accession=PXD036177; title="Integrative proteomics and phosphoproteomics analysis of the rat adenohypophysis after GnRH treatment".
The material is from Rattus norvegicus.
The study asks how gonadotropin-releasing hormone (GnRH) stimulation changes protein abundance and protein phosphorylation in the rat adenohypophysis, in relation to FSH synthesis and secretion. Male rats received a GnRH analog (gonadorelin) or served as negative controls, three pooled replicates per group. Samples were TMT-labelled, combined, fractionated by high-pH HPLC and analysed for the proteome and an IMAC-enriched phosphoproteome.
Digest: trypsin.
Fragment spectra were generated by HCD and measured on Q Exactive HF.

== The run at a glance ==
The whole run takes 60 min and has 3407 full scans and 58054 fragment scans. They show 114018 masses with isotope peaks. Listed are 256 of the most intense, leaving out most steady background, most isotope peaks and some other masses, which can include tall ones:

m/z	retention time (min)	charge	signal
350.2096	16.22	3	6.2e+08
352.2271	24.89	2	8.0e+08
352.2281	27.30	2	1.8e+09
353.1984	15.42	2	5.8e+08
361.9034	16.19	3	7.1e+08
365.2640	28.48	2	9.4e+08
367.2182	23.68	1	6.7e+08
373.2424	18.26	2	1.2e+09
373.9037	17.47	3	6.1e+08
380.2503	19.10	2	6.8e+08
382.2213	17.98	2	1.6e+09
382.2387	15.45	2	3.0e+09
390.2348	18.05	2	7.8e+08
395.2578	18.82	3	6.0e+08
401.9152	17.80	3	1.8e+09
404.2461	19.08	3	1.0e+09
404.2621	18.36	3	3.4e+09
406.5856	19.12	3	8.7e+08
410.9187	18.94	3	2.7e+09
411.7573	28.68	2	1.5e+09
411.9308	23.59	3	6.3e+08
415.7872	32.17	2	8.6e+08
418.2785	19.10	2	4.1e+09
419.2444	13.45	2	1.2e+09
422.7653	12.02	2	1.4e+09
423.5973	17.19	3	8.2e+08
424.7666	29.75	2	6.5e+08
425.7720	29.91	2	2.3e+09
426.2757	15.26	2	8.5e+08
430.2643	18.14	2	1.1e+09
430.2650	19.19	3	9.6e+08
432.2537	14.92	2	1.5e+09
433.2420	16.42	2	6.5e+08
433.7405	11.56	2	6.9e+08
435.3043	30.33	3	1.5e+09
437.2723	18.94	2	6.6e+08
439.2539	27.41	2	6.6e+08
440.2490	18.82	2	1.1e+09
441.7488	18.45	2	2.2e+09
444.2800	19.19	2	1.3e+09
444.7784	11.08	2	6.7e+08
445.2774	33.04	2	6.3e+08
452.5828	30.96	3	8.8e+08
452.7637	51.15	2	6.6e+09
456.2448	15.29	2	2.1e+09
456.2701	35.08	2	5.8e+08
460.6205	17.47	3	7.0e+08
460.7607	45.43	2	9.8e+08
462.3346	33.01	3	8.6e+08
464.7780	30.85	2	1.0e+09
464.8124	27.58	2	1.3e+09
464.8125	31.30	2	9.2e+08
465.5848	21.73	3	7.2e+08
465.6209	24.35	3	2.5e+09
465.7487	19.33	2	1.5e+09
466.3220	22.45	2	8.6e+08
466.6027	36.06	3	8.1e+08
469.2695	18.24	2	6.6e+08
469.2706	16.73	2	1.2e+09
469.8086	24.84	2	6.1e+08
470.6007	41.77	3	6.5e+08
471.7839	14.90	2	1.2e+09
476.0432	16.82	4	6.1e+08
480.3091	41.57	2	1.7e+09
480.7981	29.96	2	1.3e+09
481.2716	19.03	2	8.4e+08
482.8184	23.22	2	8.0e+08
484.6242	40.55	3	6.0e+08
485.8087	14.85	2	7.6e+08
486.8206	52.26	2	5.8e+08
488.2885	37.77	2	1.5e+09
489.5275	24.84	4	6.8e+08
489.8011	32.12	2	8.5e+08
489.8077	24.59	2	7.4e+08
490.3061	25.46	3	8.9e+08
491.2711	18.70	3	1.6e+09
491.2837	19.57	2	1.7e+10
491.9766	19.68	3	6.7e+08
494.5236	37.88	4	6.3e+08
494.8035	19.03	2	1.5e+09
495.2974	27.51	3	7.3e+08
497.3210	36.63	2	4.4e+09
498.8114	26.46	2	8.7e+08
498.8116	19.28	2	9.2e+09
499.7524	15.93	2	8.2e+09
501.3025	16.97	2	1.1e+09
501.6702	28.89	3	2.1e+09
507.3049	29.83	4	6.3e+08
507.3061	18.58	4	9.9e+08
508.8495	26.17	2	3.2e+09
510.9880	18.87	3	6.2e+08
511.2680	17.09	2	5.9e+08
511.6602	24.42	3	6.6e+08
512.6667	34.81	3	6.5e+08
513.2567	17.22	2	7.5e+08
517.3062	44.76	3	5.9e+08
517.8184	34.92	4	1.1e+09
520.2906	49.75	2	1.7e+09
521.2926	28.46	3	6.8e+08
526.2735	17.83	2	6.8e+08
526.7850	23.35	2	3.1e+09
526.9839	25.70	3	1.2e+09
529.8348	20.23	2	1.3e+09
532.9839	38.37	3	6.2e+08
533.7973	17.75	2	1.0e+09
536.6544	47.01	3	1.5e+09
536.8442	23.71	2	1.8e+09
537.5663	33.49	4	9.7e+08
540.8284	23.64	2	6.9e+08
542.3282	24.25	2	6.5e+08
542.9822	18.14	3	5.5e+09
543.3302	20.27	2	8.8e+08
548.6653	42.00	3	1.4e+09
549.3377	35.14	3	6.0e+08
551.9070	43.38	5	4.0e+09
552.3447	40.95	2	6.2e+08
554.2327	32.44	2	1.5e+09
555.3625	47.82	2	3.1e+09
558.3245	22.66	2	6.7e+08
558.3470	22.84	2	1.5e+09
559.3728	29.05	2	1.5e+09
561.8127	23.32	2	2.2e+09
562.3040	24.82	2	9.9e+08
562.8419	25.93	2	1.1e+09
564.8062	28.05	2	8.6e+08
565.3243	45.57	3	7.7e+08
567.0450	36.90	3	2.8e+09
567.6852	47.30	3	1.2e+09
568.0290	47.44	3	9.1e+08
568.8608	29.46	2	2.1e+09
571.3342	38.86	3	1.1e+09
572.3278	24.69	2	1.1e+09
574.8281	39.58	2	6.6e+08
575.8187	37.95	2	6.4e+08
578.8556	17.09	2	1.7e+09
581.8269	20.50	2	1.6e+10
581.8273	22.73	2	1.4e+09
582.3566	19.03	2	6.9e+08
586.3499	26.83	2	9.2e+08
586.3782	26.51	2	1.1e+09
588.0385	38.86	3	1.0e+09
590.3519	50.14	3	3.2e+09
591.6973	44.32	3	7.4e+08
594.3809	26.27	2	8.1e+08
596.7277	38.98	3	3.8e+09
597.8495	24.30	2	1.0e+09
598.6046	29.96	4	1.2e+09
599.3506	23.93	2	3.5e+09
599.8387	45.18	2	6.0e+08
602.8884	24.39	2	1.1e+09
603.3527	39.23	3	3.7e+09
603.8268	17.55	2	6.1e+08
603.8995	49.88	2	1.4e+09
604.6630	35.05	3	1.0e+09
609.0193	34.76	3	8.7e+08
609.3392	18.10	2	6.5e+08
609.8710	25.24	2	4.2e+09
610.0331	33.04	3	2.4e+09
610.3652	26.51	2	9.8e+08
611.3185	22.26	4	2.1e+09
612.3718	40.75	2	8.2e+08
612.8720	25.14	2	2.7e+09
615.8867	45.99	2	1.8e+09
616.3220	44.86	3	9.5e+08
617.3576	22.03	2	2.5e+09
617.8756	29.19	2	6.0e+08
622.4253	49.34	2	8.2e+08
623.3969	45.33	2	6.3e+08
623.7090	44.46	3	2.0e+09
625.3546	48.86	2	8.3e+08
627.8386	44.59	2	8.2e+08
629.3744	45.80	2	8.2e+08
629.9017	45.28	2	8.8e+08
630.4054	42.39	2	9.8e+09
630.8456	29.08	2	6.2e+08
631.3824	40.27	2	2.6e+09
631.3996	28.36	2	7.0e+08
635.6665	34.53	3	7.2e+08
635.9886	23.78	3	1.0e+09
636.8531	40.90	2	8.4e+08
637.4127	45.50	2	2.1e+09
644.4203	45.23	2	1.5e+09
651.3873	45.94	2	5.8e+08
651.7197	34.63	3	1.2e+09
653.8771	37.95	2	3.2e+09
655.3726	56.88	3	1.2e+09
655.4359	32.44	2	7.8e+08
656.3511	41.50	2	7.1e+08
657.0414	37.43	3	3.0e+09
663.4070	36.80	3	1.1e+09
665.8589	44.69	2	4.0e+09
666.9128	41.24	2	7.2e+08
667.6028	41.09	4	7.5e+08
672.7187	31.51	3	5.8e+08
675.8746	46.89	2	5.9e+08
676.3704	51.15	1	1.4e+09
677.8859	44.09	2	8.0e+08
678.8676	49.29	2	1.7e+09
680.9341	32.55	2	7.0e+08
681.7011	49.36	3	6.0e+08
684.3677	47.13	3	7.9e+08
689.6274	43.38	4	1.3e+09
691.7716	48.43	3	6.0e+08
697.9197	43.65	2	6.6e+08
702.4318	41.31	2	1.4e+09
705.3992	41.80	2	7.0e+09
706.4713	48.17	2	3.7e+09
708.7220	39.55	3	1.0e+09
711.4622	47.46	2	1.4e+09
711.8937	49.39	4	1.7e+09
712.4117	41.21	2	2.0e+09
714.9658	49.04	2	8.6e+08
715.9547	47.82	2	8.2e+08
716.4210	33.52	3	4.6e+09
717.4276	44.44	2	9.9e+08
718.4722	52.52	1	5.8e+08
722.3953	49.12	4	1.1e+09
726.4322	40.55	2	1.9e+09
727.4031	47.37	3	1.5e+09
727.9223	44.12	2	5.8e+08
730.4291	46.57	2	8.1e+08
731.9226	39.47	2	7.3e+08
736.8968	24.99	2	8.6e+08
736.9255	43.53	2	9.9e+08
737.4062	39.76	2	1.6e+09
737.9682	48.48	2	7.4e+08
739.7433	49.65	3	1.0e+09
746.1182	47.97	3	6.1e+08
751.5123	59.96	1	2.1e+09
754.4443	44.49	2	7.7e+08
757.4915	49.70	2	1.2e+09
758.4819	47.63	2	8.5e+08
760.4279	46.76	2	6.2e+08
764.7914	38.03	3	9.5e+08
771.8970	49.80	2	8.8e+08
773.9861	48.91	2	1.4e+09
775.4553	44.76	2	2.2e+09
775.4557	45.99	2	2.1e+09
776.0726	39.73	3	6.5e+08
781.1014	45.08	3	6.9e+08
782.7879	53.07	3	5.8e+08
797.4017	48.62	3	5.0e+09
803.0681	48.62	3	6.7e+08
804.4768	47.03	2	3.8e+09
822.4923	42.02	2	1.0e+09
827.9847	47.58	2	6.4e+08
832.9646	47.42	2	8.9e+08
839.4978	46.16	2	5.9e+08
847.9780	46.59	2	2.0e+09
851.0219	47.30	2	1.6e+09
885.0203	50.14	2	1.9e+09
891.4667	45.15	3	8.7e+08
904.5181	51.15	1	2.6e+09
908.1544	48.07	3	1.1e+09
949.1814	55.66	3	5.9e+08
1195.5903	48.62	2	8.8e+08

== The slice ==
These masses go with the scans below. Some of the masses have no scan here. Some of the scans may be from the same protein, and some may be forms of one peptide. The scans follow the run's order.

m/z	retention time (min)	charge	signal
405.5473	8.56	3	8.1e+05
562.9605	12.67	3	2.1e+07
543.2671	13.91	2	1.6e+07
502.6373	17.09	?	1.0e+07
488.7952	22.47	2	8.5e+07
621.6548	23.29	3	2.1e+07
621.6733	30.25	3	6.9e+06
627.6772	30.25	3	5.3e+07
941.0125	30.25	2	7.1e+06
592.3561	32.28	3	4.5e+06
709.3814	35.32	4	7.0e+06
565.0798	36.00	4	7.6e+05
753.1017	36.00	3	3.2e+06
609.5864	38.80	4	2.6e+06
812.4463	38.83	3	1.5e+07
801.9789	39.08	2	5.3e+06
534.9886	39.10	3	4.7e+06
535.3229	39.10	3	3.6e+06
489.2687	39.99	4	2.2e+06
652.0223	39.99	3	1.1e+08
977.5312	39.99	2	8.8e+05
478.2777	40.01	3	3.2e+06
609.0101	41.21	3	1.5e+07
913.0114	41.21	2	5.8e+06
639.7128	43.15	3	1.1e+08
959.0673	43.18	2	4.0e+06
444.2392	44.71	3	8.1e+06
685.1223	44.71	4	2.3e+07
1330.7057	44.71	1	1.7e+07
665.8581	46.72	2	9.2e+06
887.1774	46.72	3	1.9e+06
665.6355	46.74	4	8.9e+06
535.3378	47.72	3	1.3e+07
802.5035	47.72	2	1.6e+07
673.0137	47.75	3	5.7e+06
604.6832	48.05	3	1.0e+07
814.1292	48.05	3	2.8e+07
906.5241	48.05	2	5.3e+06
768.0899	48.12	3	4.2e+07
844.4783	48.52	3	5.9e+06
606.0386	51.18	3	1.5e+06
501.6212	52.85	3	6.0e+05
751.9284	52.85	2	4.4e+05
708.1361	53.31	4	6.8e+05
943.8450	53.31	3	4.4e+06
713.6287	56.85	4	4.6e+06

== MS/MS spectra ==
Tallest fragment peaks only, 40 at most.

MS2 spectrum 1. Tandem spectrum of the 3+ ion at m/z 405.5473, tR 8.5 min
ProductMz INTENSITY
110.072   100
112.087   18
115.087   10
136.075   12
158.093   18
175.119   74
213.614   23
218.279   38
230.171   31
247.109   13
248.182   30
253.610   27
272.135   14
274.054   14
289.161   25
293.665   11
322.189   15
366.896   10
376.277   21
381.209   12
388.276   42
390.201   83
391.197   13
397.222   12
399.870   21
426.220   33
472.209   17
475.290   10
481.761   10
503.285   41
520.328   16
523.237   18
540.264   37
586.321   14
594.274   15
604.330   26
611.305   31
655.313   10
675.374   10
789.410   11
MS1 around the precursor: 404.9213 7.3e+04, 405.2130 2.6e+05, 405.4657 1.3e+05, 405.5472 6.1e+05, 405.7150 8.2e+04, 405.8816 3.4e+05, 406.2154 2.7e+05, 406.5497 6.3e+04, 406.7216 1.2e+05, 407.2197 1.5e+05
Peak assignments:
175.119,y1
289.161,y2
426.220,y3
213.614,y3^2
540.264,y4
611.305,y5
390.201,b1
503.285,b2
604.330,b3
675.374,b4
789.410,b5
158.093,y1-NH3
272.135,y2-NH3
523.237,y4-NH3
594.274,y5-NH3
586.321,b3-H2O
475.290,a2
399.870,prec-NH3^3
110.072,imm H
112.087,imm R-NH3
230.171,tag ion
Possible identities: {"(+229.16)-C(+57.02)LTANHNR": "confident"}
Source protein: Senataxin (Setx, A0A8I5ZYQ6)

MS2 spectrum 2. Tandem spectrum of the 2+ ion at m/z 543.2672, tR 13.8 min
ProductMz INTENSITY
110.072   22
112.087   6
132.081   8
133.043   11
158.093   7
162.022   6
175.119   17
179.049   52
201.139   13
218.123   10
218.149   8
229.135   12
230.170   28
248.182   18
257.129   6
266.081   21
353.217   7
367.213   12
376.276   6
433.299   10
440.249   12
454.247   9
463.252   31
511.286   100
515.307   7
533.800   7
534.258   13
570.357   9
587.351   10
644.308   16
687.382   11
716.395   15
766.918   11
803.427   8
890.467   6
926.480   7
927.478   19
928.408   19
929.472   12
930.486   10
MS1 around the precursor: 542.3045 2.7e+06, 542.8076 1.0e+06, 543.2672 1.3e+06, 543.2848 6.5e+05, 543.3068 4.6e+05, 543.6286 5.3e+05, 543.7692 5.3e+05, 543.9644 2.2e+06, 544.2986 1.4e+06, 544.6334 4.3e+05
Peak assignments:
179.049,y1
266.081,y2
367.213,b4^2
454.247,b6^2
587.351,b3-NH3
716.395,b4-NH3
803.427,b5-NH3
890.467,b6-NH3
534.258,prec-H2O^2
112.087,imm R-NH3
133.043,imm C(cam)
230.170,tag ion
Possible identities: {"(+229.16)-RFAESSC(+57.02)": "fairly confident"}
Source protein: Somatotropin (Gh1, P01244)

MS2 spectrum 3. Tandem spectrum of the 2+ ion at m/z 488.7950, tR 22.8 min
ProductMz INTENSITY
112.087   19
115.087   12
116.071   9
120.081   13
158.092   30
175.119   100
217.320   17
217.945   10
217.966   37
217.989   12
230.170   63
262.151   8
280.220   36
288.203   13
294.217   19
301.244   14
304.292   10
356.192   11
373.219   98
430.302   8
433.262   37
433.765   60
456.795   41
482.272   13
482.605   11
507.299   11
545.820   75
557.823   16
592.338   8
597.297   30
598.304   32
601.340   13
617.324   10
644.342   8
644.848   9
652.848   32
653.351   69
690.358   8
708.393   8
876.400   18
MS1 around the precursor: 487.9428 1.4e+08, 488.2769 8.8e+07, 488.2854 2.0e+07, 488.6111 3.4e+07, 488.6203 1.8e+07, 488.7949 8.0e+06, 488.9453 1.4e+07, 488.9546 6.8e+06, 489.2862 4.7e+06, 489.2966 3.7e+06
Peak assignments: none made
Possible identities: unknown

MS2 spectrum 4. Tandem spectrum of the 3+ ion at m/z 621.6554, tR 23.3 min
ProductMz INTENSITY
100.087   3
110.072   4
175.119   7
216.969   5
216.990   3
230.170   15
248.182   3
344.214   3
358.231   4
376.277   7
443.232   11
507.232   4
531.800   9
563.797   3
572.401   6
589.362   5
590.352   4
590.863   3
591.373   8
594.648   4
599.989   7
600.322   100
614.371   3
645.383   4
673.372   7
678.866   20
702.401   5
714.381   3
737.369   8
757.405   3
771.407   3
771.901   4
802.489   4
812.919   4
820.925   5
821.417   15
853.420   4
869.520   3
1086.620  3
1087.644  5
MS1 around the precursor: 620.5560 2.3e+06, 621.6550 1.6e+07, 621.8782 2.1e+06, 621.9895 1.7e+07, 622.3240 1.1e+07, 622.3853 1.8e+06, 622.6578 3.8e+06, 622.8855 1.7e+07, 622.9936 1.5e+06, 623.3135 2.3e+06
Peak assignments:
175.119,y1
507.232,y4
563.797,y7^2
358.231,b1
737.369,b4
678.866,b7^2
714.381,b8^2
771.407,b9^2
531.800,y7-CH4SO^2
600.322,prec-CH4SO^3
230.170,tag ion
Possible identities: {"(+229.16)-QTYDK(+229.16)FDANM(+15.99)R": "confident"}
Source protein: Somatotropin (Gh1, P01244)

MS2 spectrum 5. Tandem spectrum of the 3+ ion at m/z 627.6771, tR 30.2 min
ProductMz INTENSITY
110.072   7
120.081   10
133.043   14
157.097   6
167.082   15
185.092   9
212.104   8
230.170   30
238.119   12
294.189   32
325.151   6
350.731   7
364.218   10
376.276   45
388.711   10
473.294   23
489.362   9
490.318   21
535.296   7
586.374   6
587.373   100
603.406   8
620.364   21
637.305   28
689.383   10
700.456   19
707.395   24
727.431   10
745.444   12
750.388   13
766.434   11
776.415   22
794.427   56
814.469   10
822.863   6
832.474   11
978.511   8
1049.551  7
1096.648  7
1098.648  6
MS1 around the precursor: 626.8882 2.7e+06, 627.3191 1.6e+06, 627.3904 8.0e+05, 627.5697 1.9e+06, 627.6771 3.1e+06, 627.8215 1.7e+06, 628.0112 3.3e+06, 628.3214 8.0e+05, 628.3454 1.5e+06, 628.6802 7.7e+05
Peak assignments:
376.276,y1
490.318,y2
587.373,y3
294.189,y3^2
745.444,y5
832.474,y6
473.294,b3
620.364,b4
707.395,b5
794.427,b6
978.511,b8
1049.551,b9
727.431,y5-H2O
364.218,y5-H2O^2
814.469,y6-H2O
535.296,y9-H2O^2
689.383,b5-H2O
776.415,b6-H2O
766.434,a6
157.097,int. SP-CO
167.082,int. SP-H2O
185.092,int. SP
212.104,int. PN
120.081,imm F
230.170,tag ion
Possible identities: {"(+229.16)-GSVFSSPSASGTPNK(+229.16)": "confident"}
Source protein: Non-muscle caldesmon (Cald1, Q62736)

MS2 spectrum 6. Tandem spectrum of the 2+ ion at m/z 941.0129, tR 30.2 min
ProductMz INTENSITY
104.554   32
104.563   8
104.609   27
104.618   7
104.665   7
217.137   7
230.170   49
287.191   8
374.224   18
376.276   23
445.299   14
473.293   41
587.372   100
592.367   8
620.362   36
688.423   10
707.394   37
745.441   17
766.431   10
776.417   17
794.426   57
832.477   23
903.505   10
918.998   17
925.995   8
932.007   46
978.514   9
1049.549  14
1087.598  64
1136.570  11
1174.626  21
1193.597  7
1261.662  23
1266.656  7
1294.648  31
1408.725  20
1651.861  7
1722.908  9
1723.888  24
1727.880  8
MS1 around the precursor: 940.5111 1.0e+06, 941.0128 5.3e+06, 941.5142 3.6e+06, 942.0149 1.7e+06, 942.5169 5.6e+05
Same neutral mass as scan 5, in a different charge state and at about the same time. The peaks in common include that scan's b5, b6, b8, b9, y1, y3, y5 and y6.
Peak assignments:
376.276,y1
587.372,y3
688.423,y4
745.441,y5
832.477,y6
903.505,y7
1087.598,y9
1174.626,y10
1261.662,y11
1408.725,y12
287.191,b1
374.224,b2
473.293,b3
620.362,b4
707.394,b5
794.426,b6
978.514,b8
1049.549,b9
1193.597,b11
1294.648,b12
776.417,b6-H2O
445.299,a3
592.367,a4
766.431,a6
1266.656,a12
932.007,prec-H2O^2
230.170,tag ion
Possible identities: {"(+229.16)-GSVFSSPSASGTPNK(+229.16)": "confident"}
Source protein: Non-muscle caldesmon (Cald1, Q62736)

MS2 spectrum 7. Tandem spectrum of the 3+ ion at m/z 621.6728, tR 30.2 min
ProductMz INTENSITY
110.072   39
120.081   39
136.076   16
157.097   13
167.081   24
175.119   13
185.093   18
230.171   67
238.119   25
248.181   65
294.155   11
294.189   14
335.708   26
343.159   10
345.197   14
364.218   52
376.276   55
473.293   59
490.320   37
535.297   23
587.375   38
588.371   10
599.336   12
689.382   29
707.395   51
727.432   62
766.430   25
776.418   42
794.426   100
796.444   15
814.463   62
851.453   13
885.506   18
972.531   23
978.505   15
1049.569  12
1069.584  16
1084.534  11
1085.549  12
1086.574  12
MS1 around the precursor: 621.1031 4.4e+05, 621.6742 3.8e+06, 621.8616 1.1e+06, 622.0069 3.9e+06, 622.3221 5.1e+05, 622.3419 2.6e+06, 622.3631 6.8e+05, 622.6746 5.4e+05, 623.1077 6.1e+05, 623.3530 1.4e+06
Against scan 5, this peptide measures about 18.01 Da lighter. Recurring here: that scan's b3, b5, b6, b8, y1, y2, y3 and y3^2. Moved by the same mass: that scan's y5 to 727.432, y6 to 814.463.
Peak assignments:
376.276,y1
490.320,y2
587.375,y3
294.189,y3^2
335.708,y4^2
727.432,y5
364.218,y5^2
814.463,y6
885.506,y7
972.531,y8
1069.584,y9
535.297,y9^2
473.293,b3
707.395,b5
794.426,b6
978.505,b8
796.444,y6-H2O
689.382,b5-H2O
776.418,b6-H2O
766.430,a6
157.097,int. SP-CO
167.081,int. SP-H2O
185.093,int. SP
238.119,int. GT(-18.01)P
343.159,int. SPSA
120.081,imm F
230.171,tag ion
Possible identities: {"(+229.16)-GSVFSSPSASGT(-18.01)PNK(+229.16)": "fairly confident"}
Source protein: Non-muscle caldesmon (Cald1, Q62736)

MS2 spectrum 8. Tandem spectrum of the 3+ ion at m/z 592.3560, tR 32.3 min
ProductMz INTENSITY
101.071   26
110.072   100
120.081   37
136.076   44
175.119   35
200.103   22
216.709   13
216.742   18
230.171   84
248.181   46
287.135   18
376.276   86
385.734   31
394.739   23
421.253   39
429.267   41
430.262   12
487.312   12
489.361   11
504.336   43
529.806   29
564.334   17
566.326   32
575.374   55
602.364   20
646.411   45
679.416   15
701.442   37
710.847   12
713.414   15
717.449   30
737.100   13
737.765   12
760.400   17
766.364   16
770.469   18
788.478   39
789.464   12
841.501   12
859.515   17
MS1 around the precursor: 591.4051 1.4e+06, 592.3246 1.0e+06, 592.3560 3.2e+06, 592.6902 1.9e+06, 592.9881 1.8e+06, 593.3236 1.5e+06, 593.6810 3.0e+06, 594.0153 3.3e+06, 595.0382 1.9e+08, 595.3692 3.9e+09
Peak assignments:
376.276,y1
504.336,y2
575.374,y3
646.411,y4
717.449,y5
602.364,b4
701.442,b5
788.478,b6
859.515,b7
487.312,y2-NH3
770.469,b6-H2O
841.501,b7-H2O
287.135,int. SAQ
101.071,imm Q
230.171,tag ion
Possible identities: {"(+229.16)-ALSTVSAQAAAAQK(+229.16)": "fairly confident"}
Source protein: TATA-box binding protein associated factor 4 (Taf4, A0A0G2K849)

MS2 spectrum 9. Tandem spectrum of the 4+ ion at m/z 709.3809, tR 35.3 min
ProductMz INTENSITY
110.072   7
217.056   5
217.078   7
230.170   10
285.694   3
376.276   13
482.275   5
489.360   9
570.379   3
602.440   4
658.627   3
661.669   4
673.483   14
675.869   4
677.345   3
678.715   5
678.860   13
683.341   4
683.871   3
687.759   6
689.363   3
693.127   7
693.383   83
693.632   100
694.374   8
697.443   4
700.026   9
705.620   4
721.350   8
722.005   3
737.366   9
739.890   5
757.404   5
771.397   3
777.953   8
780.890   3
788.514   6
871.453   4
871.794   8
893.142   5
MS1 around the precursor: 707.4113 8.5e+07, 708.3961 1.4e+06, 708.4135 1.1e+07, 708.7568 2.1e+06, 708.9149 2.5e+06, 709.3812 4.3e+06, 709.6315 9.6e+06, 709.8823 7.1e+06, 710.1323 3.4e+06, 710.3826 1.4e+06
Compared with scan 4, the neutral mass is about 971.55 Da heavier. Recurring here: that scan's b4, b7^2 and b9^2.
Peak assignments:
376.276,y1
489.360,y2
602.440,y3
673.483,y4
788.514,y5
739.890,y11^2
737.366,b4
678.860,b7^2
771.397,b9^2
721.350,b14^3
693.383,prec-CH4SO^4
230.170,tag ion
693.632,prec-CH4SO^4 isotope
Possible identities: {"(+229.16)-QTYDK(+229.16)FDANM(+15.99)RSDDALLK(+229.16)": "fairly confident"}
Source protein: Somatotropin (Gh1, P01244)

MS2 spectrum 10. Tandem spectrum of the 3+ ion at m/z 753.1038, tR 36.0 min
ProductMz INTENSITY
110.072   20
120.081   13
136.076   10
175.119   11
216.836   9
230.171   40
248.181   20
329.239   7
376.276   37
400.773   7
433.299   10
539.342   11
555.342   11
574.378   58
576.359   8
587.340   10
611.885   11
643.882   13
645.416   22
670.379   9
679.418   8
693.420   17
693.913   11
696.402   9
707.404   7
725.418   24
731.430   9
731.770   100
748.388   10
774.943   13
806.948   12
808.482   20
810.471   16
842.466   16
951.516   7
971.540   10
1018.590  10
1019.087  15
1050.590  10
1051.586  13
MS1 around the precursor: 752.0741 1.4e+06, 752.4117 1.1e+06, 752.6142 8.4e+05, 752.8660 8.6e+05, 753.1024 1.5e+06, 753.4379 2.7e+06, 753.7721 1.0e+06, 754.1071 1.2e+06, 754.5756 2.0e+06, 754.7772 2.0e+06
Peak assignments:
376.276,y1
574.378,y3
645.416,y4
808.482,y5
971.540,y6
329.239,b1
400.773,b3^2
587.340,b6^2
643.882,b7^2
725.418,b8^2
806.948,b9^2
842.466,b10^2
731.770,prec-CH4SO^3
136.076,imm Y
230.171,tag ion
Possible identities: {"(+229.16)-VNK(+229.16)PM(+15.99)ELYYAPTK(+229.16)": "confident"}
Source protein: E3 ubiquitin-protein ligase RING2 (Rnf2, A0A0G2JTP7)

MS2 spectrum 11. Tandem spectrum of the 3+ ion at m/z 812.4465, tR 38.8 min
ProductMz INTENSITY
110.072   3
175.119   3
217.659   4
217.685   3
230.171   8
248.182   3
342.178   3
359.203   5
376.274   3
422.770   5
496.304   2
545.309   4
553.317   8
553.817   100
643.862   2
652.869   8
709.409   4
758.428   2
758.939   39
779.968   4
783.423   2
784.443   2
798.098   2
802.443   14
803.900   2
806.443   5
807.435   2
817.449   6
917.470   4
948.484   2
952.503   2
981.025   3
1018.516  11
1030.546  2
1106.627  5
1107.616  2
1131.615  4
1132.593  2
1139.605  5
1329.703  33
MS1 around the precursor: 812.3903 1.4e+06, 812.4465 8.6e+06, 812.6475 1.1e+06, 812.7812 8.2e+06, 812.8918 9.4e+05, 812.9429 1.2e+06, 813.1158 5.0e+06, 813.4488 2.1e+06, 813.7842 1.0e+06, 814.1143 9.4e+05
Peak assignments:
175.119,y1
359.203,y3
545.309,y5
802.443,y8
917.470,y9
1018.516,y10
1131.615,y11
1329.703,y13
422.770,b3^2
496.304,b4^2
1106.627,b5
553.817,b5^2
652.869,b7^2
709.409,b8^2
817.449,b10^2
342.178,y3-NH3
784.443,y8-H2O
643.862,b7-H2O^2
981.025,b14-NH3^2
1030.546,b15-NH3^2
806.443,prec-H2O^3
230.171,tag ion
Possible identities: {"(+229.16)-QK(+229.16)EFDPTITDGSLSVPSR": "confident"}
Source protein: Non-muscle caldesmon (Cald1, Q62736)

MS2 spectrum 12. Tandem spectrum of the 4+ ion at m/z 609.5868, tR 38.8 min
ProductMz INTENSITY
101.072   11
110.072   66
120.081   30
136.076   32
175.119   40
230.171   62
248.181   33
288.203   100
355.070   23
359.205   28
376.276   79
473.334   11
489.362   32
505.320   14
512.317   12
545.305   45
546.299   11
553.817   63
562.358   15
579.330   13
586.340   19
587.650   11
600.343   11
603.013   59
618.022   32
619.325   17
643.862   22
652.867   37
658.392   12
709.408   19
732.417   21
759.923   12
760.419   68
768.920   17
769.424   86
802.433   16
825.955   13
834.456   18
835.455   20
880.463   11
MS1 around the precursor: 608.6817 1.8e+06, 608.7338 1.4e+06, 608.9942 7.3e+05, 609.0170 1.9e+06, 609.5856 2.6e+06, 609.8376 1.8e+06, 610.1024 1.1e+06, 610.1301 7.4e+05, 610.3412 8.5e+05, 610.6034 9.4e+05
Same neutral mass as scan 11, in a different charge state and at about the same time. Shared peaks include scan 11's b5^2, b7^2, b8^2, y1, y3, y5 and y8.
Peak assignments:
175.119,y1
359.205,y3
545.305,y5
658.392,y6
802.433,y8
553.817,b5^2
652.867,b7^2
709.408,b8^2
759.923,b9^2
643.862,b7-H2O^2
880.463,b12-H2O^2
101.072,imm Q
120.081,imm F
230.171,tag ion
Possible identities: {"(+229.16)-QK(+229.16)EFDPTITDGSLSVPSR": "confident"}
Source protein: Non-muscle caldesmon (Cald1, Q62736)

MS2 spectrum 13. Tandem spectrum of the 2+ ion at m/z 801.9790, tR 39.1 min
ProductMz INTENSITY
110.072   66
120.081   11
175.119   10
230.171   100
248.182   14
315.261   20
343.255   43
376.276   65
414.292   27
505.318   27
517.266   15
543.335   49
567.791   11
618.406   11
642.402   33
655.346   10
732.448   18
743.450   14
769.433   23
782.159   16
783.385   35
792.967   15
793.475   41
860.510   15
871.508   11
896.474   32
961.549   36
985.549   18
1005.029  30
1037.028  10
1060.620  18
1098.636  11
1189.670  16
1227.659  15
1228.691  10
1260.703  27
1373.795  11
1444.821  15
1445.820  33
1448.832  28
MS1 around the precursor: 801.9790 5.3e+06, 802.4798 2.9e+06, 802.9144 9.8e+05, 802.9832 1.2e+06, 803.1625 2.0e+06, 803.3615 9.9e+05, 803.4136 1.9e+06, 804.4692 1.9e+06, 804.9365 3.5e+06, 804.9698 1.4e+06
Peak assignments:
376.276,y1
505.318,y2
618.406,y3
732.448,y4
860.510,y5
961.549,y6
1060.620,y7
1189.670,y8
1260.703,y9
343.255,b1
414.292,b2
543.335,b3
642.402,b4
743.450,b5
871.508,b6
985.549,b7
1098.636,b8
315.261,a1
792.967,prec-H2O^2
230.171,tag ion
Possible identities: {"(+229.16)-LAEVTQNIEK(+229.16)": "confident"}
Source protein: Formin-binding protein 1 (Fnbp1, Q8R511)

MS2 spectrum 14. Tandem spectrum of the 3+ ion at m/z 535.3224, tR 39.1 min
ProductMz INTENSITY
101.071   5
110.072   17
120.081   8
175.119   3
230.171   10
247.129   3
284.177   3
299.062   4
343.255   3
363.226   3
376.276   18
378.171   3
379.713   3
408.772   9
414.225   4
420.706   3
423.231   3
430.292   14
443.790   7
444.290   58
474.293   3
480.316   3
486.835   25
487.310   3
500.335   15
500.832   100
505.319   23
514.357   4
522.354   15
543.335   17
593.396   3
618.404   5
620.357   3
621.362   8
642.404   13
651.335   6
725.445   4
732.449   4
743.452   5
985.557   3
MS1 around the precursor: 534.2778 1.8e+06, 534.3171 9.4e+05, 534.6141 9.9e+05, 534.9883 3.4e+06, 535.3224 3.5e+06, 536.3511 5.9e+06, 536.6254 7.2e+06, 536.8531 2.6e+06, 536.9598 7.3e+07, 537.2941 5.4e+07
Peak assignments:
376.276,y1
505.319,y2
618.404,y3
732.449,y4
343.255,b1
543.335,b3
642.404,b4
743.452,b5
985.557,b7
487.310,y2-H2O
725.445,b5-H2O
101.071,imm Q
230.171,tag ion
Possible identities: {"(+229.16)-LAEVTQNIEK(+229.16) picked at isotope +1": "confident"}
Source protein: Formin-binding protein 1 (Fnbp1, Q8R511)

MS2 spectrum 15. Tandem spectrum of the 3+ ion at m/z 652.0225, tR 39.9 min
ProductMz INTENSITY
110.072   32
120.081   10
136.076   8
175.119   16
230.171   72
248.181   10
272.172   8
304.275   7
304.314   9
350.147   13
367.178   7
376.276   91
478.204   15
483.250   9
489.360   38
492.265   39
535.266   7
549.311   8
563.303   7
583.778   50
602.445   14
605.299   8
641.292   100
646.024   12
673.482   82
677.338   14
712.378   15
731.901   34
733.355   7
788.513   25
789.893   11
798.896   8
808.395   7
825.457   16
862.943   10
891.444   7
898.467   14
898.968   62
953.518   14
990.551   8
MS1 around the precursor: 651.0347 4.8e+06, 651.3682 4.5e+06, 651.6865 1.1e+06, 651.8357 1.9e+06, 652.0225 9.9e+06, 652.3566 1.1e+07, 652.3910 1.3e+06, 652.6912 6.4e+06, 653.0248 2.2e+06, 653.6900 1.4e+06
Compared with scan 9, the neutral mass is about 880.45 Da lighter. The peaks in common include scan 9's y1, y2, y3, y4 and y5.
Peak assignments:
376.276,y1
489.360,y2
602.445,y3
673.482,y4
788.513,y5
731.901,y11^2
492.265,b2
563.303,b3
808.395,b5
583.778,b8^2
641.292,b9^2
733.355,b11^2
789.893,b12^2
646.024,prec-H2O^3
120.081,imm F
230.171,tag ion
Possible identities: {"(+229.16)-FDANMRSDDALLK(+229.16)": "confident"}
Source protein: Somatotropin (Gh1, P01244)

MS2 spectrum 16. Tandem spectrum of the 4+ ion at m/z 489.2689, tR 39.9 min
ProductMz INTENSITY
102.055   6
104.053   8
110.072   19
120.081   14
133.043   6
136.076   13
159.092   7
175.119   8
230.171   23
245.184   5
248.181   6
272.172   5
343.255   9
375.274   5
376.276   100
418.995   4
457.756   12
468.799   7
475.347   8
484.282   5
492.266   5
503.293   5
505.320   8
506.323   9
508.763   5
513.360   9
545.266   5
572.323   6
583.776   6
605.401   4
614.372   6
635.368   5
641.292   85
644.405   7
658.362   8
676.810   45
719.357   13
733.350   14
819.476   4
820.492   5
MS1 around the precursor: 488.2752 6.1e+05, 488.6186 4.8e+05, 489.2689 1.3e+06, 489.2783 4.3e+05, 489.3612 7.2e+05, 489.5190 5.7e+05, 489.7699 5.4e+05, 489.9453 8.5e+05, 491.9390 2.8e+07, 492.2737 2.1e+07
Same neutral mass as scan 15, at another charge and at about the same time. Shared peaks include that scan's b2, b8^2, b9^2, b11^2 and y1.
Peak assignments:
376.276,y1
245.184,y2^2
492.266,b2
583.776,b8^2
641.292,b9^2
676.810,b10^2
733.350,b11^2
104.053,imm M
120.081,imm F
230.171,tag ion
Possible identities: {"(+229.16)-FDANMRSDDALLK(+229.16)": "confident"}
Source protein: Somatotropin (Gh1, P01244)

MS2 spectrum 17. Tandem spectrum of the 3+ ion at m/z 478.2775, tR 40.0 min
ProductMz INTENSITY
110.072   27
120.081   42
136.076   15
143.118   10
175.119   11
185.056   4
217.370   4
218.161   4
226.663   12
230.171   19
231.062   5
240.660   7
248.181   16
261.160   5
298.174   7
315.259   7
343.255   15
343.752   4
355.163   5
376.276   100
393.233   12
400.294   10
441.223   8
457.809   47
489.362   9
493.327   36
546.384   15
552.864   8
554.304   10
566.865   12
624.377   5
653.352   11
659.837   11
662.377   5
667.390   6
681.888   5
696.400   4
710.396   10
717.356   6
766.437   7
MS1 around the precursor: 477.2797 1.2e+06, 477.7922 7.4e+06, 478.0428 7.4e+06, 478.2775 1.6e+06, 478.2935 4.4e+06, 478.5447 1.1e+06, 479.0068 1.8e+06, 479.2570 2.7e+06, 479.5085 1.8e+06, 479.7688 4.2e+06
Peak assignments:
175.119,y1
441.223,y3
554.304,y4
667.390,y5
393.233,b1
653.352,b3
766.437,b4
110.072,imm H
136.076,imm Y
230.171,tag ion
Possible identities: {"(+229.16)-YPYLLLHER": "confident"}
Source protein: Senataxin (Setx, A0A8I5ZYQ6)

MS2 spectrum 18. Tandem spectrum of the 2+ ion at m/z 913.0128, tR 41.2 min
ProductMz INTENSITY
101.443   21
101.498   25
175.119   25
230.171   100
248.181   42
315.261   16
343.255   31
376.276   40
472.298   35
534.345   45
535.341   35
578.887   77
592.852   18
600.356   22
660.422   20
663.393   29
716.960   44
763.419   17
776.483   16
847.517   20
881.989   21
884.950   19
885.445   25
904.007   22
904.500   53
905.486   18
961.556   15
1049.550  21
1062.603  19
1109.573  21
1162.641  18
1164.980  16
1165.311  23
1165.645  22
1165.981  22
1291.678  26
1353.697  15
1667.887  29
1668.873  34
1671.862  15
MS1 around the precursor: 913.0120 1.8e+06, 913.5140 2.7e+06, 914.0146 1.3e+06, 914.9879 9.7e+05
Peak assignments:
376.276,y1
534.345,y3
663.393,y4
776.483,y5
847.517,y6
961.556,y7
1062.603,y8
343.255,b1
472.298,b2
600.356,b3
763.419,b4
1049.550,b7
1162.641,b8
1291.678,b9
315.261,a1
904.007,prec-H2O^2
904.500,prec-NH3^2
230.171,tag ion
Possible identities: {"(+229.16)-LEQYTNAIEGTK(+229.16)": "confident"}
Source protein: Non-muscle caldesmon (Cald1, Q62736)

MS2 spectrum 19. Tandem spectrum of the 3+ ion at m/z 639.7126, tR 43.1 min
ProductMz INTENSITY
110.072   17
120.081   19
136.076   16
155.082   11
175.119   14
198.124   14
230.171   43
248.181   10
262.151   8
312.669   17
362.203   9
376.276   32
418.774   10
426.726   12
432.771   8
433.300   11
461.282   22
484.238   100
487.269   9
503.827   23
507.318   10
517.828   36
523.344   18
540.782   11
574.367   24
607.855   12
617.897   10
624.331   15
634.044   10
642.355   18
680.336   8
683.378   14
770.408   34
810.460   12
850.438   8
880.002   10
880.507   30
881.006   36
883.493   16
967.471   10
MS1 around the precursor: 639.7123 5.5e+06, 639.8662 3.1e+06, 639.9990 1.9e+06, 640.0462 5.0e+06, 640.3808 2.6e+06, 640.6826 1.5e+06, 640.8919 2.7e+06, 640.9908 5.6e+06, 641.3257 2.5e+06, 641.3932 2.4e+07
Peak assignments:
376.276,y1
523.344,y2
683.378,y3
770.408,y4
883.493,y5
432.771,b3^2
461.282,b4^2
517.828,b5^2
574.367,b6^2
634.044,prec-NH3^3
120.081,imm F
136.076,imm Y
230.171,tag ion
Possible identities: {"(+229.16)-K(+229.16)NYGLLSC(+57.02)FK(+229.16)": "confident"}
Source protein: Somatotropin (Gh1, P01244)

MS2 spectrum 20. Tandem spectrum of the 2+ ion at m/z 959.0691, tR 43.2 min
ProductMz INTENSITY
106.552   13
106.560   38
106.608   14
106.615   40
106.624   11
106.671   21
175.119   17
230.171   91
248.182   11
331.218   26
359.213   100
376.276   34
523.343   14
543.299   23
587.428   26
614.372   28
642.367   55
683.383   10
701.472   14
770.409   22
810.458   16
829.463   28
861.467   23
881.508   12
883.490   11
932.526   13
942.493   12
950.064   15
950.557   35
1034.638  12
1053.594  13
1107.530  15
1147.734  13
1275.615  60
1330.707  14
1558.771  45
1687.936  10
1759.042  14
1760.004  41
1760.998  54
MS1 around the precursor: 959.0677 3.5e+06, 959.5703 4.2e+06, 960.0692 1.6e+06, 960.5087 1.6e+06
Same neutral mass as scan 19, at another charge and at about the same time. The peaks in common include scan 19's y1, y2, y3, y4 and y5.
Peak assignments:
376.276,y1
523.343,y2
683.383,y3
770.409,y4
883.490,y5
1053.594,y7
1330.707,y9
587.428,b1
701.472,b2
1034.638,b5
1147.734,b6
950.064,prec-H2O^2
950.557,prec-NH3^2
230.171,tag ion
Possible identities: {"(+229.16)-K(+229.16)NYGLLSC(+57.02)FK(+229.16)": "confident"}
Source protein: Somatotropin (Gh1, P01244)

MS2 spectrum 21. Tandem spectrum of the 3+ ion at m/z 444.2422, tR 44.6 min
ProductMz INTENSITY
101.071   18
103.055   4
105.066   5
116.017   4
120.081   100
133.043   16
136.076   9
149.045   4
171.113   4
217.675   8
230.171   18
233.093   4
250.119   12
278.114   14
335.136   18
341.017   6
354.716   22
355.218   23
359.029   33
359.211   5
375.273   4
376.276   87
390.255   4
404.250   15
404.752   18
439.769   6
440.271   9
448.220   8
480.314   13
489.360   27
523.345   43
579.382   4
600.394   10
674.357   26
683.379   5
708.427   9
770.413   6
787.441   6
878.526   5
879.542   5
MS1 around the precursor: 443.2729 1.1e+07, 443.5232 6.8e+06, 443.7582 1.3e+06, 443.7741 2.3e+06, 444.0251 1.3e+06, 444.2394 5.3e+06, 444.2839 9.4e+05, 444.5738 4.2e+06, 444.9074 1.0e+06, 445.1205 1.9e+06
Compared with scan 19, this peptide measures about 586.41 Da lighter. Recurring here: that scan's y1, y2, y3 and y4.
Peak assignments:
376.276,y1
523.345,y2
683.379,y3
770.413,y4
278.114,b2
335.136,b3
448.220,b4
250.119,a2
171.113,int. GL
120.081,imm F
133.043,imm C(cam)
136.076,imm Y
230.171,tag ion
Possible identities: {"NYGLLSC(+57.02)FK(+229.16)": "confident"}
Source protein: Somatotropin (Gh1, P01244)

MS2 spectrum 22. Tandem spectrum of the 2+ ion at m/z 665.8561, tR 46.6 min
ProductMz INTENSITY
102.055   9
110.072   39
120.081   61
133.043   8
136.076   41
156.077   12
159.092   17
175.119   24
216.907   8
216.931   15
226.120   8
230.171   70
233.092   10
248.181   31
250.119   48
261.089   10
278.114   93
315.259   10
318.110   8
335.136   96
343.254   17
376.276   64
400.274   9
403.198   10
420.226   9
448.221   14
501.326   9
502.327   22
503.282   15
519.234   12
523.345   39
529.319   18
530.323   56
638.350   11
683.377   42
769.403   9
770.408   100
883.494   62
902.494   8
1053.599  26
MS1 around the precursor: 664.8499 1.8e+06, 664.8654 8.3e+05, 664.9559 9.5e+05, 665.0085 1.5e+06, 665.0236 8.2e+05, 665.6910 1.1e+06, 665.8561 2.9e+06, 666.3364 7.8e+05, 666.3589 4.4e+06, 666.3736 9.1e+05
Same neutral mass as scan 21, at another charge, but 2 min later. Recurring here: scan 21's b2, b3, b4, y1, y2, y3 and y4.
Peak assignments:
376.276,y1
523.345,y2
683.377,y3
770.408,y4
883.494,y5
1053.599,y7
278.114,b2
335.136,b3
448.221,b4
261.089,b2-NH3
318.110,b3-NH3
250.119,a2
420.226,a4
120.081,imm F
133.043,imm C(cam)
136.076,imm Y
230.171,tag ion
Possible identities: {"NYGLLSC(+57.02)FK(+229.16)": "confident"}
Source protein: Somatotropin (Gh1, P01244)

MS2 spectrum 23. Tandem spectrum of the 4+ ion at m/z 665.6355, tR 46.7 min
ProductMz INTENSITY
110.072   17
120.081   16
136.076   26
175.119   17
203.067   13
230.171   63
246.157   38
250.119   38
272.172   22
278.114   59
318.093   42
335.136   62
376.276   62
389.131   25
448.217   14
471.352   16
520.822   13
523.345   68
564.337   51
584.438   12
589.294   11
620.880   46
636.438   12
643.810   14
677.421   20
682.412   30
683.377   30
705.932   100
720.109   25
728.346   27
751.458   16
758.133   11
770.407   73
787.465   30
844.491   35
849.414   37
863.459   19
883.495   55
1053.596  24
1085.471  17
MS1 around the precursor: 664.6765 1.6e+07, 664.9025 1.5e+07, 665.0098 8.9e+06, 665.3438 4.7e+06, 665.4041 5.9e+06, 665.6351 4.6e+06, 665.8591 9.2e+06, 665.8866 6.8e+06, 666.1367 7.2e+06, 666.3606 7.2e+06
Peak assignments:
376.276,y1
520.822,y4^2
564.337,y5^2
620.880,y6^2
677.421,y7^2
705.932,y8^2
787.465,y9^2
844.491,y10^2
682.412,y11^3
720.109,y12^3
203.067,b2
318.093,b3
389.131,b4
250.119,int. NY-CO
278.114,int. NY
335.136,int. NYG
448.217,int. NYGL
471.352,int. LK(+229.16)
584.438,int. LLK(+229.16)
120.081,imm F
136.076,imm Y
230.171,tag ion
Possible identities: {"SDDALLK(+229.16)NYGLLSC(+57.02)FK(+229.16)K(+229.16)": "confident"}
Source protein: Somatotropin (Gh1, P01244)

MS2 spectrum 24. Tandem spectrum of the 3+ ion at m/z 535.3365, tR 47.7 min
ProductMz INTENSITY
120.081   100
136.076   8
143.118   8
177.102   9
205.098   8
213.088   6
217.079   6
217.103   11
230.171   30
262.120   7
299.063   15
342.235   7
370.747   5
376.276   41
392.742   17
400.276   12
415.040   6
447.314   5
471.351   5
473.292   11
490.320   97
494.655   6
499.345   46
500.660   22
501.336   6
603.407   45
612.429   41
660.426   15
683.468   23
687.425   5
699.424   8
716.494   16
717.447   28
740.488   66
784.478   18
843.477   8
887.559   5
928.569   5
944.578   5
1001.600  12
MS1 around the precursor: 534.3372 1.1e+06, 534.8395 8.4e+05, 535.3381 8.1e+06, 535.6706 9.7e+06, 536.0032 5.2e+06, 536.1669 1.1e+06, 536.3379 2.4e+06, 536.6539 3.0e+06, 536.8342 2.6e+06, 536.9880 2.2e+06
Peak assignments:
376.276,y1
490.320,y2
603.407,y3
660.426,y4
717.447,y5
400.276,b2
499.345,b3
612.429,b4
683.468,b5
740.488,b6
887.559,b7
944.578,b8
1001.600,b9
473.292,y2-NH3
471.351,a3
177.102,int. GF-CO
205.098,int. GF
262.120,int. GFG
120.081,imm F
230.171,tag ion
Possible identities: {"(+229.16)-AVVLAGFGGLNK(+229.16)": "confident"}
Source protein: Vesicle amine transport 1-like (Vat1l, M0R3N4)

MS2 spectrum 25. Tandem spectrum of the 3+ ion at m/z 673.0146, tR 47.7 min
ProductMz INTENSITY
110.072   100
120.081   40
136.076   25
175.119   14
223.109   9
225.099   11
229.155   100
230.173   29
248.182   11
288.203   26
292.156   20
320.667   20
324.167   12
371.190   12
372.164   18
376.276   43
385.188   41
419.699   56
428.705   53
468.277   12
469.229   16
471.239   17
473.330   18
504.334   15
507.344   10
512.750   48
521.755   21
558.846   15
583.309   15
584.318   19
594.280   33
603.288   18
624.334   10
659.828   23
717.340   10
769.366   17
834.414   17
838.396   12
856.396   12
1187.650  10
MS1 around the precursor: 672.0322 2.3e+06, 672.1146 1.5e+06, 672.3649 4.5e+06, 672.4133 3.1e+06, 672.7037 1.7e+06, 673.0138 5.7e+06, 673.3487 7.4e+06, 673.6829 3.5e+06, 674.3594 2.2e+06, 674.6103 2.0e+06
Peak assignments:
229.155,y2
468.277,b2
583.309,b3
292.156,b3^2
320.667,b4^2
769.366,b5
385.188,b5^2
856.396,b6
428.705,b6^2
521.755,b8^2
603.288,b9^2
659.828,b10^2
838.396,b6-H2O
419.699,b6-H2O^2
469.229,b7-H2O^2
512.750,b8-H2O^2
594.280,b9-H2O^2
225.099,int. SH
324.167,int. SHV
471.239,int. FSHV
110.072,imm H
120.081,imm F
136.076,imm Y
230.173,tag ion
Possible identities: {"(+229.16)-THN(+0.98)GESVSYLFSHVPL": "confident"}
Source protein: Ribose-phosphate pyrophosphokinase 1 (Prps1, P60892) (or a close relative)

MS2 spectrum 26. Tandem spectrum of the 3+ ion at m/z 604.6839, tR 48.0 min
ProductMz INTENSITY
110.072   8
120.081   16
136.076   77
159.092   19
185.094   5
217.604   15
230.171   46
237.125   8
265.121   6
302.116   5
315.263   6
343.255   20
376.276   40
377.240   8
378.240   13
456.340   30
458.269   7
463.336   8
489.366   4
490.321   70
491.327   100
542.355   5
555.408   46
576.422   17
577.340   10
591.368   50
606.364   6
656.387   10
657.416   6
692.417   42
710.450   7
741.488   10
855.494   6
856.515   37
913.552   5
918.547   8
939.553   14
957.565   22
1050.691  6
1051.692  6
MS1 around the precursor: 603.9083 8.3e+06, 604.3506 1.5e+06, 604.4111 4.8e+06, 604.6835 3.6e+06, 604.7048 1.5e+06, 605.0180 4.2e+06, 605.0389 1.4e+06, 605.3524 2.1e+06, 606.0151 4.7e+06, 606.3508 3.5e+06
Peak assignments:
376.276,y1
490.321,y2
591.368,y3
692.417,y4
343.255,b1
456.340,b2
555.408,b3
741.488,b4
856.515,b5
957.565,b6
939.553,b6-H2O
315.263,a1
237.125,int. TY-CO
265.121,int. TY
302.116,int. WD
136.076,imm Y
159.092,imm W
230.171,tag ion
Possible identities: {"(+229.16)-LIVWDTYTTNK(+229.16)": "confident"}
Source protein: Guanine nucleotide-binding protein G(I)/G(S)/G(T) subunit beta-3 (Gnb3, P52287)

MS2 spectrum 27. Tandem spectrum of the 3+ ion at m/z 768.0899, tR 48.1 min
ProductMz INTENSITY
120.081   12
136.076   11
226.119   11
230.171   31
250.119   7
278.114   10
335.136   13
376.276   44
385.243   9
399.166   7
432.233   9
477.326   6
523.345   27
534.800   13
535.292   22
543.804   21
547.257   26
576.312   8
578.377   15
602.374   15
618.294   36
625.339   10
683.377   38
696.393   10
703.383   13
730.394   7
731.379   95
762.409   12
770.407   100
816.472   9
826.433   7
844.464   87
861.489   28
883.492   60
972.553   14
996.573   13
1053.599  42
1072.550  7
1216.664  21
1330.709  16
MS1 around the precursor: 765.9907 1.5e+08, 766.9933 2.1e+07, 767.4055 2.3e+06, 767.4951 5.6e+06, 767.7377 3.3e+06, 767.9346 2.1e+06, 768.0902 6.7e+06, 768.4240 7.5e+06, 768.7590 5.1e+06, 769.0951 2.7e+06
Relative to scan 20, this peptide measures about 385.12 Da heavier. Recurring here: scan 20's y1, y2, y3, y4, y5, y7 and y9. Shifted by that mass: that scan's b1 to 972.553 (b7 here).
Peak assignments:
376.276,y1
523.345,y2
683.377,y3
770.407,y4
883.492,y5
996.573,y6
1053.599,y7
1216.664,y8
1330.709,y9
972.553,b7
543.804,b8^2
625.339,b9^2
534.800,b8-H2O^2
535.292,b8-NH3^2
762.409,prec-NH3^3
250.119,int. NY-CO
278.114,int. NY
335.136,int. NYG
120.081,imm F
136.076,imm Y
230.171,tag ion
Possible identities: {"SDDALLK(+229.16)NYGLLSC(+57.02)FK(+229.16)": "confident"}
Source protein: Somatotropin (Gh1, P01244)

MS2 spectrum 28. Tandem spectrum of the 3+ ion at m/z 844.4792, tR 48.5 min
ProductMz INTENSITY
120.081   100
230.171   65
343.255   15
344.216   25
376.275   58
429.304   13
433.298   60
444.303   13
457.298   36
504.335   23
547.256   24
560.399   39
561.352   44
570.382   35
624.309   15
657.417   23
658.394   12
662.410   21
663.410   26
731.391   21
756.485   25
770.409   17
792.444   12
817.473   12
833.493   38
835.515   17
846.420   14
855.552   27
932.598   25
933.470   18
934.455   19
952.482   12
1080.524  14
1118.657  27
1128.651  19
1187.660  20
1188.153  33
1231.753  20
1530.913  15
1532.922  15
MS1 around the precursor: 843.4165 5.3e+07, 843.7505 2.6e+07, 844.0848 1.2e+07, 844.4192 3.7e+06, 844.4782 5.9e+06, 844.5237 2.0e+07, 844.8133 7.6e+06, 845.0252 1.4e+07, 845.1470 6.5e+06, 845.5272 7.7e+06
Against scan 27, this peptide measures about 229.17 Da heavier. Recurring here: scan 27's y1 and y4. Shifted by that mass, divided by the ion's charge: that scan's b8^2 to 658.394.
Peak assignments:
376.275,y1
770.409,y4
547.256,b3
731.391,b5
658.394,b8^2
120.081,imm F
230.171,tag ion
Possible identities: {"(+229.16)-SDDALLK(+229.16)NYGLLSC(+57.02)FK(+229.16)": "fairly confident"}
Source protein: Somatotropin (Gh1, P01244)

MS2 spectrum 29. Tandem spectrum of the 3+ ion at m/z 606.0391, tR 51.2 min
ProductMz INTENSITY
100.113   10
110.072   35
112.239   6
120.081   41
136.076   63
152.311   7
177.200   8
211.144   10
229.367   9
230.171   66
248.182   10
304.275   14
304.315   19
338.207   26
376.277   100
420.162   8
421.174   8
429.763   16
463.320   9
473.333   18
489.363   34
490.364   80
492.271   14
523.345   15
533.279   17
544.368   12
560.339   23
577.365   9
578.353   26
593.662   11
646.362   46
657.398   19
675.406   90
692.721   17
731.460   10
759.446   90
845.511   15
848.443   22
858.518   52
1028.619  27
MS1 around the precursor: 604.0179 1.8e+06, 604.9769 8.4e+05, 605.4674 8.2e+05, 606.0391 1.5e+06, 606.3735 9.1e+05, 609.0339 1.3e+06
Peak assignments:
376.277,y1
578.353,y2
675.406,y3
338.207,y3^2
845.511,y5
533.279,b3
646.362,b4
759.446,b5
858.518,b6
1028.619,b8
560.339,y2-H2O
657.398,y3-H2O
577.365,y8-NH3^2
211.144,int. LP
230.171,tag ion
Possible identities: {"(+229.16)-TSDLIVLGLPW(+15.99)K(+229.16)": "leaning"}
Source protein: TAR DNA-binding protein 43 (Tardbp, A0A8I6GLU8), if the peptide is right

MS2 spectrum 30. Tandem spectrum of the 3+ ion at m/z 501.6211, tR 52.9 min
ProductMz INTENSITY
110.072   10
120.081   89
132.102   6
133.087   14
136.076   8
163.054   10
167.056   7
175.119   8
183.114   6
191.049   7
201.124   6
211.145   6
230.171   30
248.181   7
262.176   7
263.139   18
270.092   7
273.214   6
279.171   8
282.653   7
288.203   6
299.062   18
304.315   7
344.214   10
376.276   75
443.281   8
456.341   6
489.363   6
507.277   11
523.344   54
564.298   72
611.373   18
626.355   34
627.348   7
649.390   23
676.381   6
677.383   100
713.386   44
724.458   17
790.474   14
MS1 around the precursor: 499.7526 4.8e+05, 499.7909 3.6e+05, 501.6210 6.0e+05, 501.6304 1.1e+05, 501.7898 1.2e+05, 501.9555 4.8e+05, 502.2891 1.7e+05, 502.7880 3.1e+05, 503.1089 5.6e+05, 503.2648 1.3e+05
Compared with scan 21, this peptide measures about 172.14 Da heavier. The peaks in common include scan 21's y1 and y2. Shifted by that mass: scan 21's b3 to 507.277 (b2 here).
Peak assignments:
376.276,y1
523.344,y2
262.176,y2^2
626.355,y3
713.386,y4
344.214,b1
507.277,b2
564.298,b3
677.383,b4
790.474,b5
649.390,a4
163.054,int. SC-CO
183.114,int. LS-H2O
191.049,int. SC
201.124,int. LS
120.081,imm F
136.076,imm Y
230.171,tag ion
Possible identities: {"(+229.16)-NYGLLSCFK(+229.16)": "confident"}
Source protein: Somatotropin (Gh1, P01244)

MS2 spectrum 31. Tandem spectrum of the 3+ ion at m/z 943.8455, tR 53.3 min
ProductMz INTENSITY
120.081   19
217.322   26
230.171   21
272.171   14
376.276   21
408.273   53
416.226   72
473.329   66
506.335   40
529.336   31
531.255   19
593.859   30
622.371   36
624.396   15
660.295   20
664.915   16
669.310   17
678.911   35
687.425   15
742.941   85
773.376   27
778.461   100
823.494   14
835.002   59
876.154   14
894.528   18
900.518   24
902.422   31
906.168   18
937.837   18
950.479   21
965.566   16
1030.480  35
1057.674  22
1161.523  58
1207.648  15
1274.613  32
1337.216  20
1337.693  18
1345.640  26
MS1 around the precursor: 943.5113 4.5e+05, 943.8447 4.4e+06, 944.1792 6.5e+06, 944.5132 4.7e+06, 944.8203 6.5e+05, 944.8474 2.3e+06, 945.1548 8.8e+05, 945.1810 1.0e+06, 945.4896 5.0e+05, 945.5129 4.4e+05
Peak assignments:
272.171,y2
416.226,y4
531.255,y5
660.295,y6
773.376,y7
902.422,y8
1030.480,y9
1161.523,y10
1274.613,y11
1345.640,y12
408.273,b3^2
1057.674,b5
529.336,b5^2
593.859,b6^2
622.371,b7^2
678.911,b8^2
742.941,b9^2
778.461,b10^2
835.002,b11^2
900.518,b12^2
1207.648,b17^2
937.837,prec-H2O^3
230.171,tag ion
Possible identities: {"(+229.16)-LK(+229.16)DLEEGIQALMQELEDGSPR": "confident"}
Source protein: Somatotropin (Gh1, P01244)

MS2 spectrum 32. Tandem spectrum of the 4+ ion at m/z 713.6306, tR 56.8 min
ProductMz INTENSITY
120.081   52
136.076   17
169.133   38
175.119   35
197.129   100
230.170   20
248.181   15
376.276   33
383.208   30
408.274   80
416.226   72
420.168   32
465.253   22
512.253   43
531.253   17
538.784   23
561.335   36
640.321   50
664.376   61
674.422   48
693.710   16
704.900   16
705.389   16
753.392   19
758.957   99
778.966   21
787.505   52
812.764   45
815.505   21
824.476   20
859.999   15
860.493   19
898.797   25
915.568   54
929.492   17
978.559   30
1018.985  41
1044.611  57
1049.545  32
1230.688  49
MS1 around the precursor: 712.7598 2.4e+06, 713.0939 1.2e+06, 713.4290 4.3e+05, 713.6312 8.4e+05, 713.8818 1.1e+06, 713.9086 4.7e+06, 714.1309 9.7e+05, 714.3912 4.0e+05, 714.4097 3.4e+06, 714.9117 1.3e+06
Peak assignments:
175.119,y1
416.226,y4
531.253,y5
1018.985,y18^2
408.274,b3^2
230.170,tag ion
Possible identities: {"(+229.16)-LK(+229.16)DLEEGIQALMQELEDGSPR, carrying a sodium ion in place of a proton (+21.982 Da) at an undetermined site": "tentative"}
Source protein: Somatotropin (Gh1, P01244), if the peptide is right

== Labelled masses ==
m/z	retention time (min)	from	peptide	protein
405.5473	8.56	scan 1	(+229.16)-C(+57.02)LTANHNR	Setx
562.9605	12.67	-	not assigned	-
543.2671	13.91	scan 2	(+229.16)-RFAESSC(+57.02)	Gh1
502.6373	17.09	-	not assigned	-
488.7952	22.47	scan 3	not assigned	-
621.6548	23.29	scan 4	(+229.16)-QTYDK(+229.16)FDANM(+15.99)R	Gh1
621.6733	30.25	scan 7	(+229.16)-GSVFSSPSASGT(-18.01)PNK(+229.16)	Cald1
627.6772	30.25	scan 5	(+229.16)-GSVFSSPSASGTPNK(+229.16)	Cald1
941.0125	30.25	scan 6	(+229.16)-GSVFSSPSASGTPNK(+229.16)	Cald1
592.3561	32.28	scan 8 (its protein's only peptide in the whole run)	(+229.16)-ALSTVSAQAAAAQK(+229.16)	Taf4 (rests on one peptide)
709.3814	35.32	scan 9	(+229.16)-QTYDK(+229.16)FDANM(+15.99)RSDDALLK(+229.16)	Gh1
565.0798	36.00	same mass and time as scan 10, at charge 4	(+229.16)-VNK(+229.16)PM(+15.99)ELYYAPTK(+229.16)	Rnf2
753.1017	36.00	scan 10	(+229.16)-VNK(+229.16)PM(+15.99)ELYYAPTK(+229.16)	Rnf2
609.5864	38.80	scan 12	(+229.16)-QK(+229.16)EFDPTITDGSLSVPSR	Cald1
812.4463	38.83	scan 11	(+229.16)-QK(+229.16)EFDPTITDGSLSVPSR	Cald1
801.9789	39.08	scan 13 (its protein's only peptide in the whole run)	(+229.16)-LAEVTQNIEK(+229.16)	Fnbp1 (rests on one peptide)
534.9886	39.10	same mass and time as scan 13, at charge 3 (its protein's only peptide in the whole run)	(+229.16)-LAEVTQNIEK(+229.16)	Fnbp1 (rests on one peptide)
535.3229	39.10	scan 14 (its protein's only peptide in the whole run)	(+229.16)-LAEVTQNIEK(+229.16) picked at isotope +1	Fnbp1 (rests on one peptide)
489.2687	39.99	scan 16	(+229.16)-FDANMRSDDALLK(+229.16)	Gh1
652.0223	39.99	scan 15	(+229.16)-FDANMRSDDALLK(+229.16)	Gh1
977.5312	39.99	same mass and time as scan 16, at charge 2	(+229.16)-FDANMRSDDALLK(+229.16)	Gh1
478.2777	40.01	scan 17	(+229.16)-YPYLLLHER	Setx
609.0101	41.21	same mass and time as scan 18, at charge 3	(+229.16)-LEQYTNAIEGTK(+229.16)	Cald1
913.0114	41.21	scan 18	(+229.16)-LEQYTNAIEGTK(+229.16)	Cald1
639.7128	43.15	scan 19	(+229.16)-K(+229.16)NYGLLSC(+57.02)FK(+229.16)	Gh1
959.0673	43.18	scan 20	(+229.16)-K(+229.16)NYGLLSC(+57.02)FK(+229.16)	Gh1
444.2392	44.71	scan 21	NYGLLSC(+57.02)FK(+229.16)	Gh1
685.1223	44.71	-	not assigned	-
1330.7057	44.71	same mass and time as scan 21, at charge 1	NYGLLSC(+57.02)FK(+229.16)	Gh1
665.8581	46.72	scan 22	NYGLLSC(+57.02)FK(+229.16)	Gh1
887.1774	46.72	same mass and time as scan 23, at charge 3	SDDALLK(+229.16)NYGLLSC(+57.02)FK(+229.16)K(+229.16)	Gh1
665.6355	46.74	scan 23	SDDALLK(+229.16)NYGLLSC(+57.02)FK(+229.16)K(+229.16)	Gh1
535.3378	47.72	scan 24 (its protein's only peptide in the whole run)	(+229.16)-AVVLAGFGGLNK(+229.16)	Vat1l (rests on one peptide)
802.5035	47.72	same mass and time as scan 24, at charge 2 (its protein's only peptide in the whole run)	(+229.16)-AVVLAGFGGLNK(+229.16)	Vat1l (rests on one peptide)
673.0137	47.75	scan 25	(+229.16)-THN(+0.98)GESVSYLFSHVPL	Prps1 (or a close relative)
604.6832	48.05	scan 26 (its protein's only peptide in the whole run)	(+229.16)-LIVWDTYTTNK(+229.16)	Gnb3 (rests on one peptide)
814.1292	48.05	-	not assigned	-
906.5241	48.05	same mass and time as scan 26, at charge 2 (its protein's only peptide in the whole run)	(+229.16)-LIVWDTYTTNK(+229.16)	Gnb3 (rests on one peptide)
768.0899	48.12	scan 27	SDDALLK(+229.16)NYGLLSC(+57.02)FK(+229.16)	Gh1
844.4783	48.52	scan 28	(+229.16)-SDDALLK(+229.16)NYGLLSC(+57.02)FK(+229.16)	Gh1
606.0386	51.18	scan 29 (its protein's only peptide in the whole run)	(+229.16)-TSDLIVLGLPW(+15.99)K(+229.16) (uncertain)	Tardbp, if the peptide is right (rests on one peptide)
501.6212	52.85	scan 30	(+229.16)-NYGLLSCFK(+229.16)	Gh1
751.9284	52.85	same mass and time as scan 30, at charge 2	(+229.16)-NYGLLSCFK(+229.16)	Gh1
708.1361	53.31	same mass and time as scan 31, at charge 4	(+229.16)-LK(+229.16)DLEEGIQALMQELEDGSPR	Gh1
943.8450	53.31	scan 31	(+229.16)-LK(+229.16)DLEEGIQALMQELEDGSPR	Gh1
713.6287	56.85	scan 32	(+229.16)-LK(+229.16)DLEEGIQALMQELEDGSPR with a sodium ion in place of a proton (+21.982 Da) (unlocalised) (only a guess)	Gh1, if the peptide is right

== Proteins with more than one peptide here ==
- Scans 1 and 17: 2 peptides of Senataxin (Setx, A0A8I5ZYQ6). These scans cover residues 120-128 and 978-985 of its 2702 residues.
- Scans 2, 4, 9, 15, 16, 19, 20, 21, 22, 23, 27, 28, 30 and 31: 9 peptides of Somatotropin (Gh1, P01244). These scans cover residues 138-158, 165-192 and 208-214 of its 216 residues. Scan 32 may belong here too.
- Scans 5, 6, 7, 11, 12 and 18: 3 peptides of Non-muscle caldesmon (Cald1, Q62736). These scans cover residues 112-129, 417-428 and 457-471 of its 531 residues.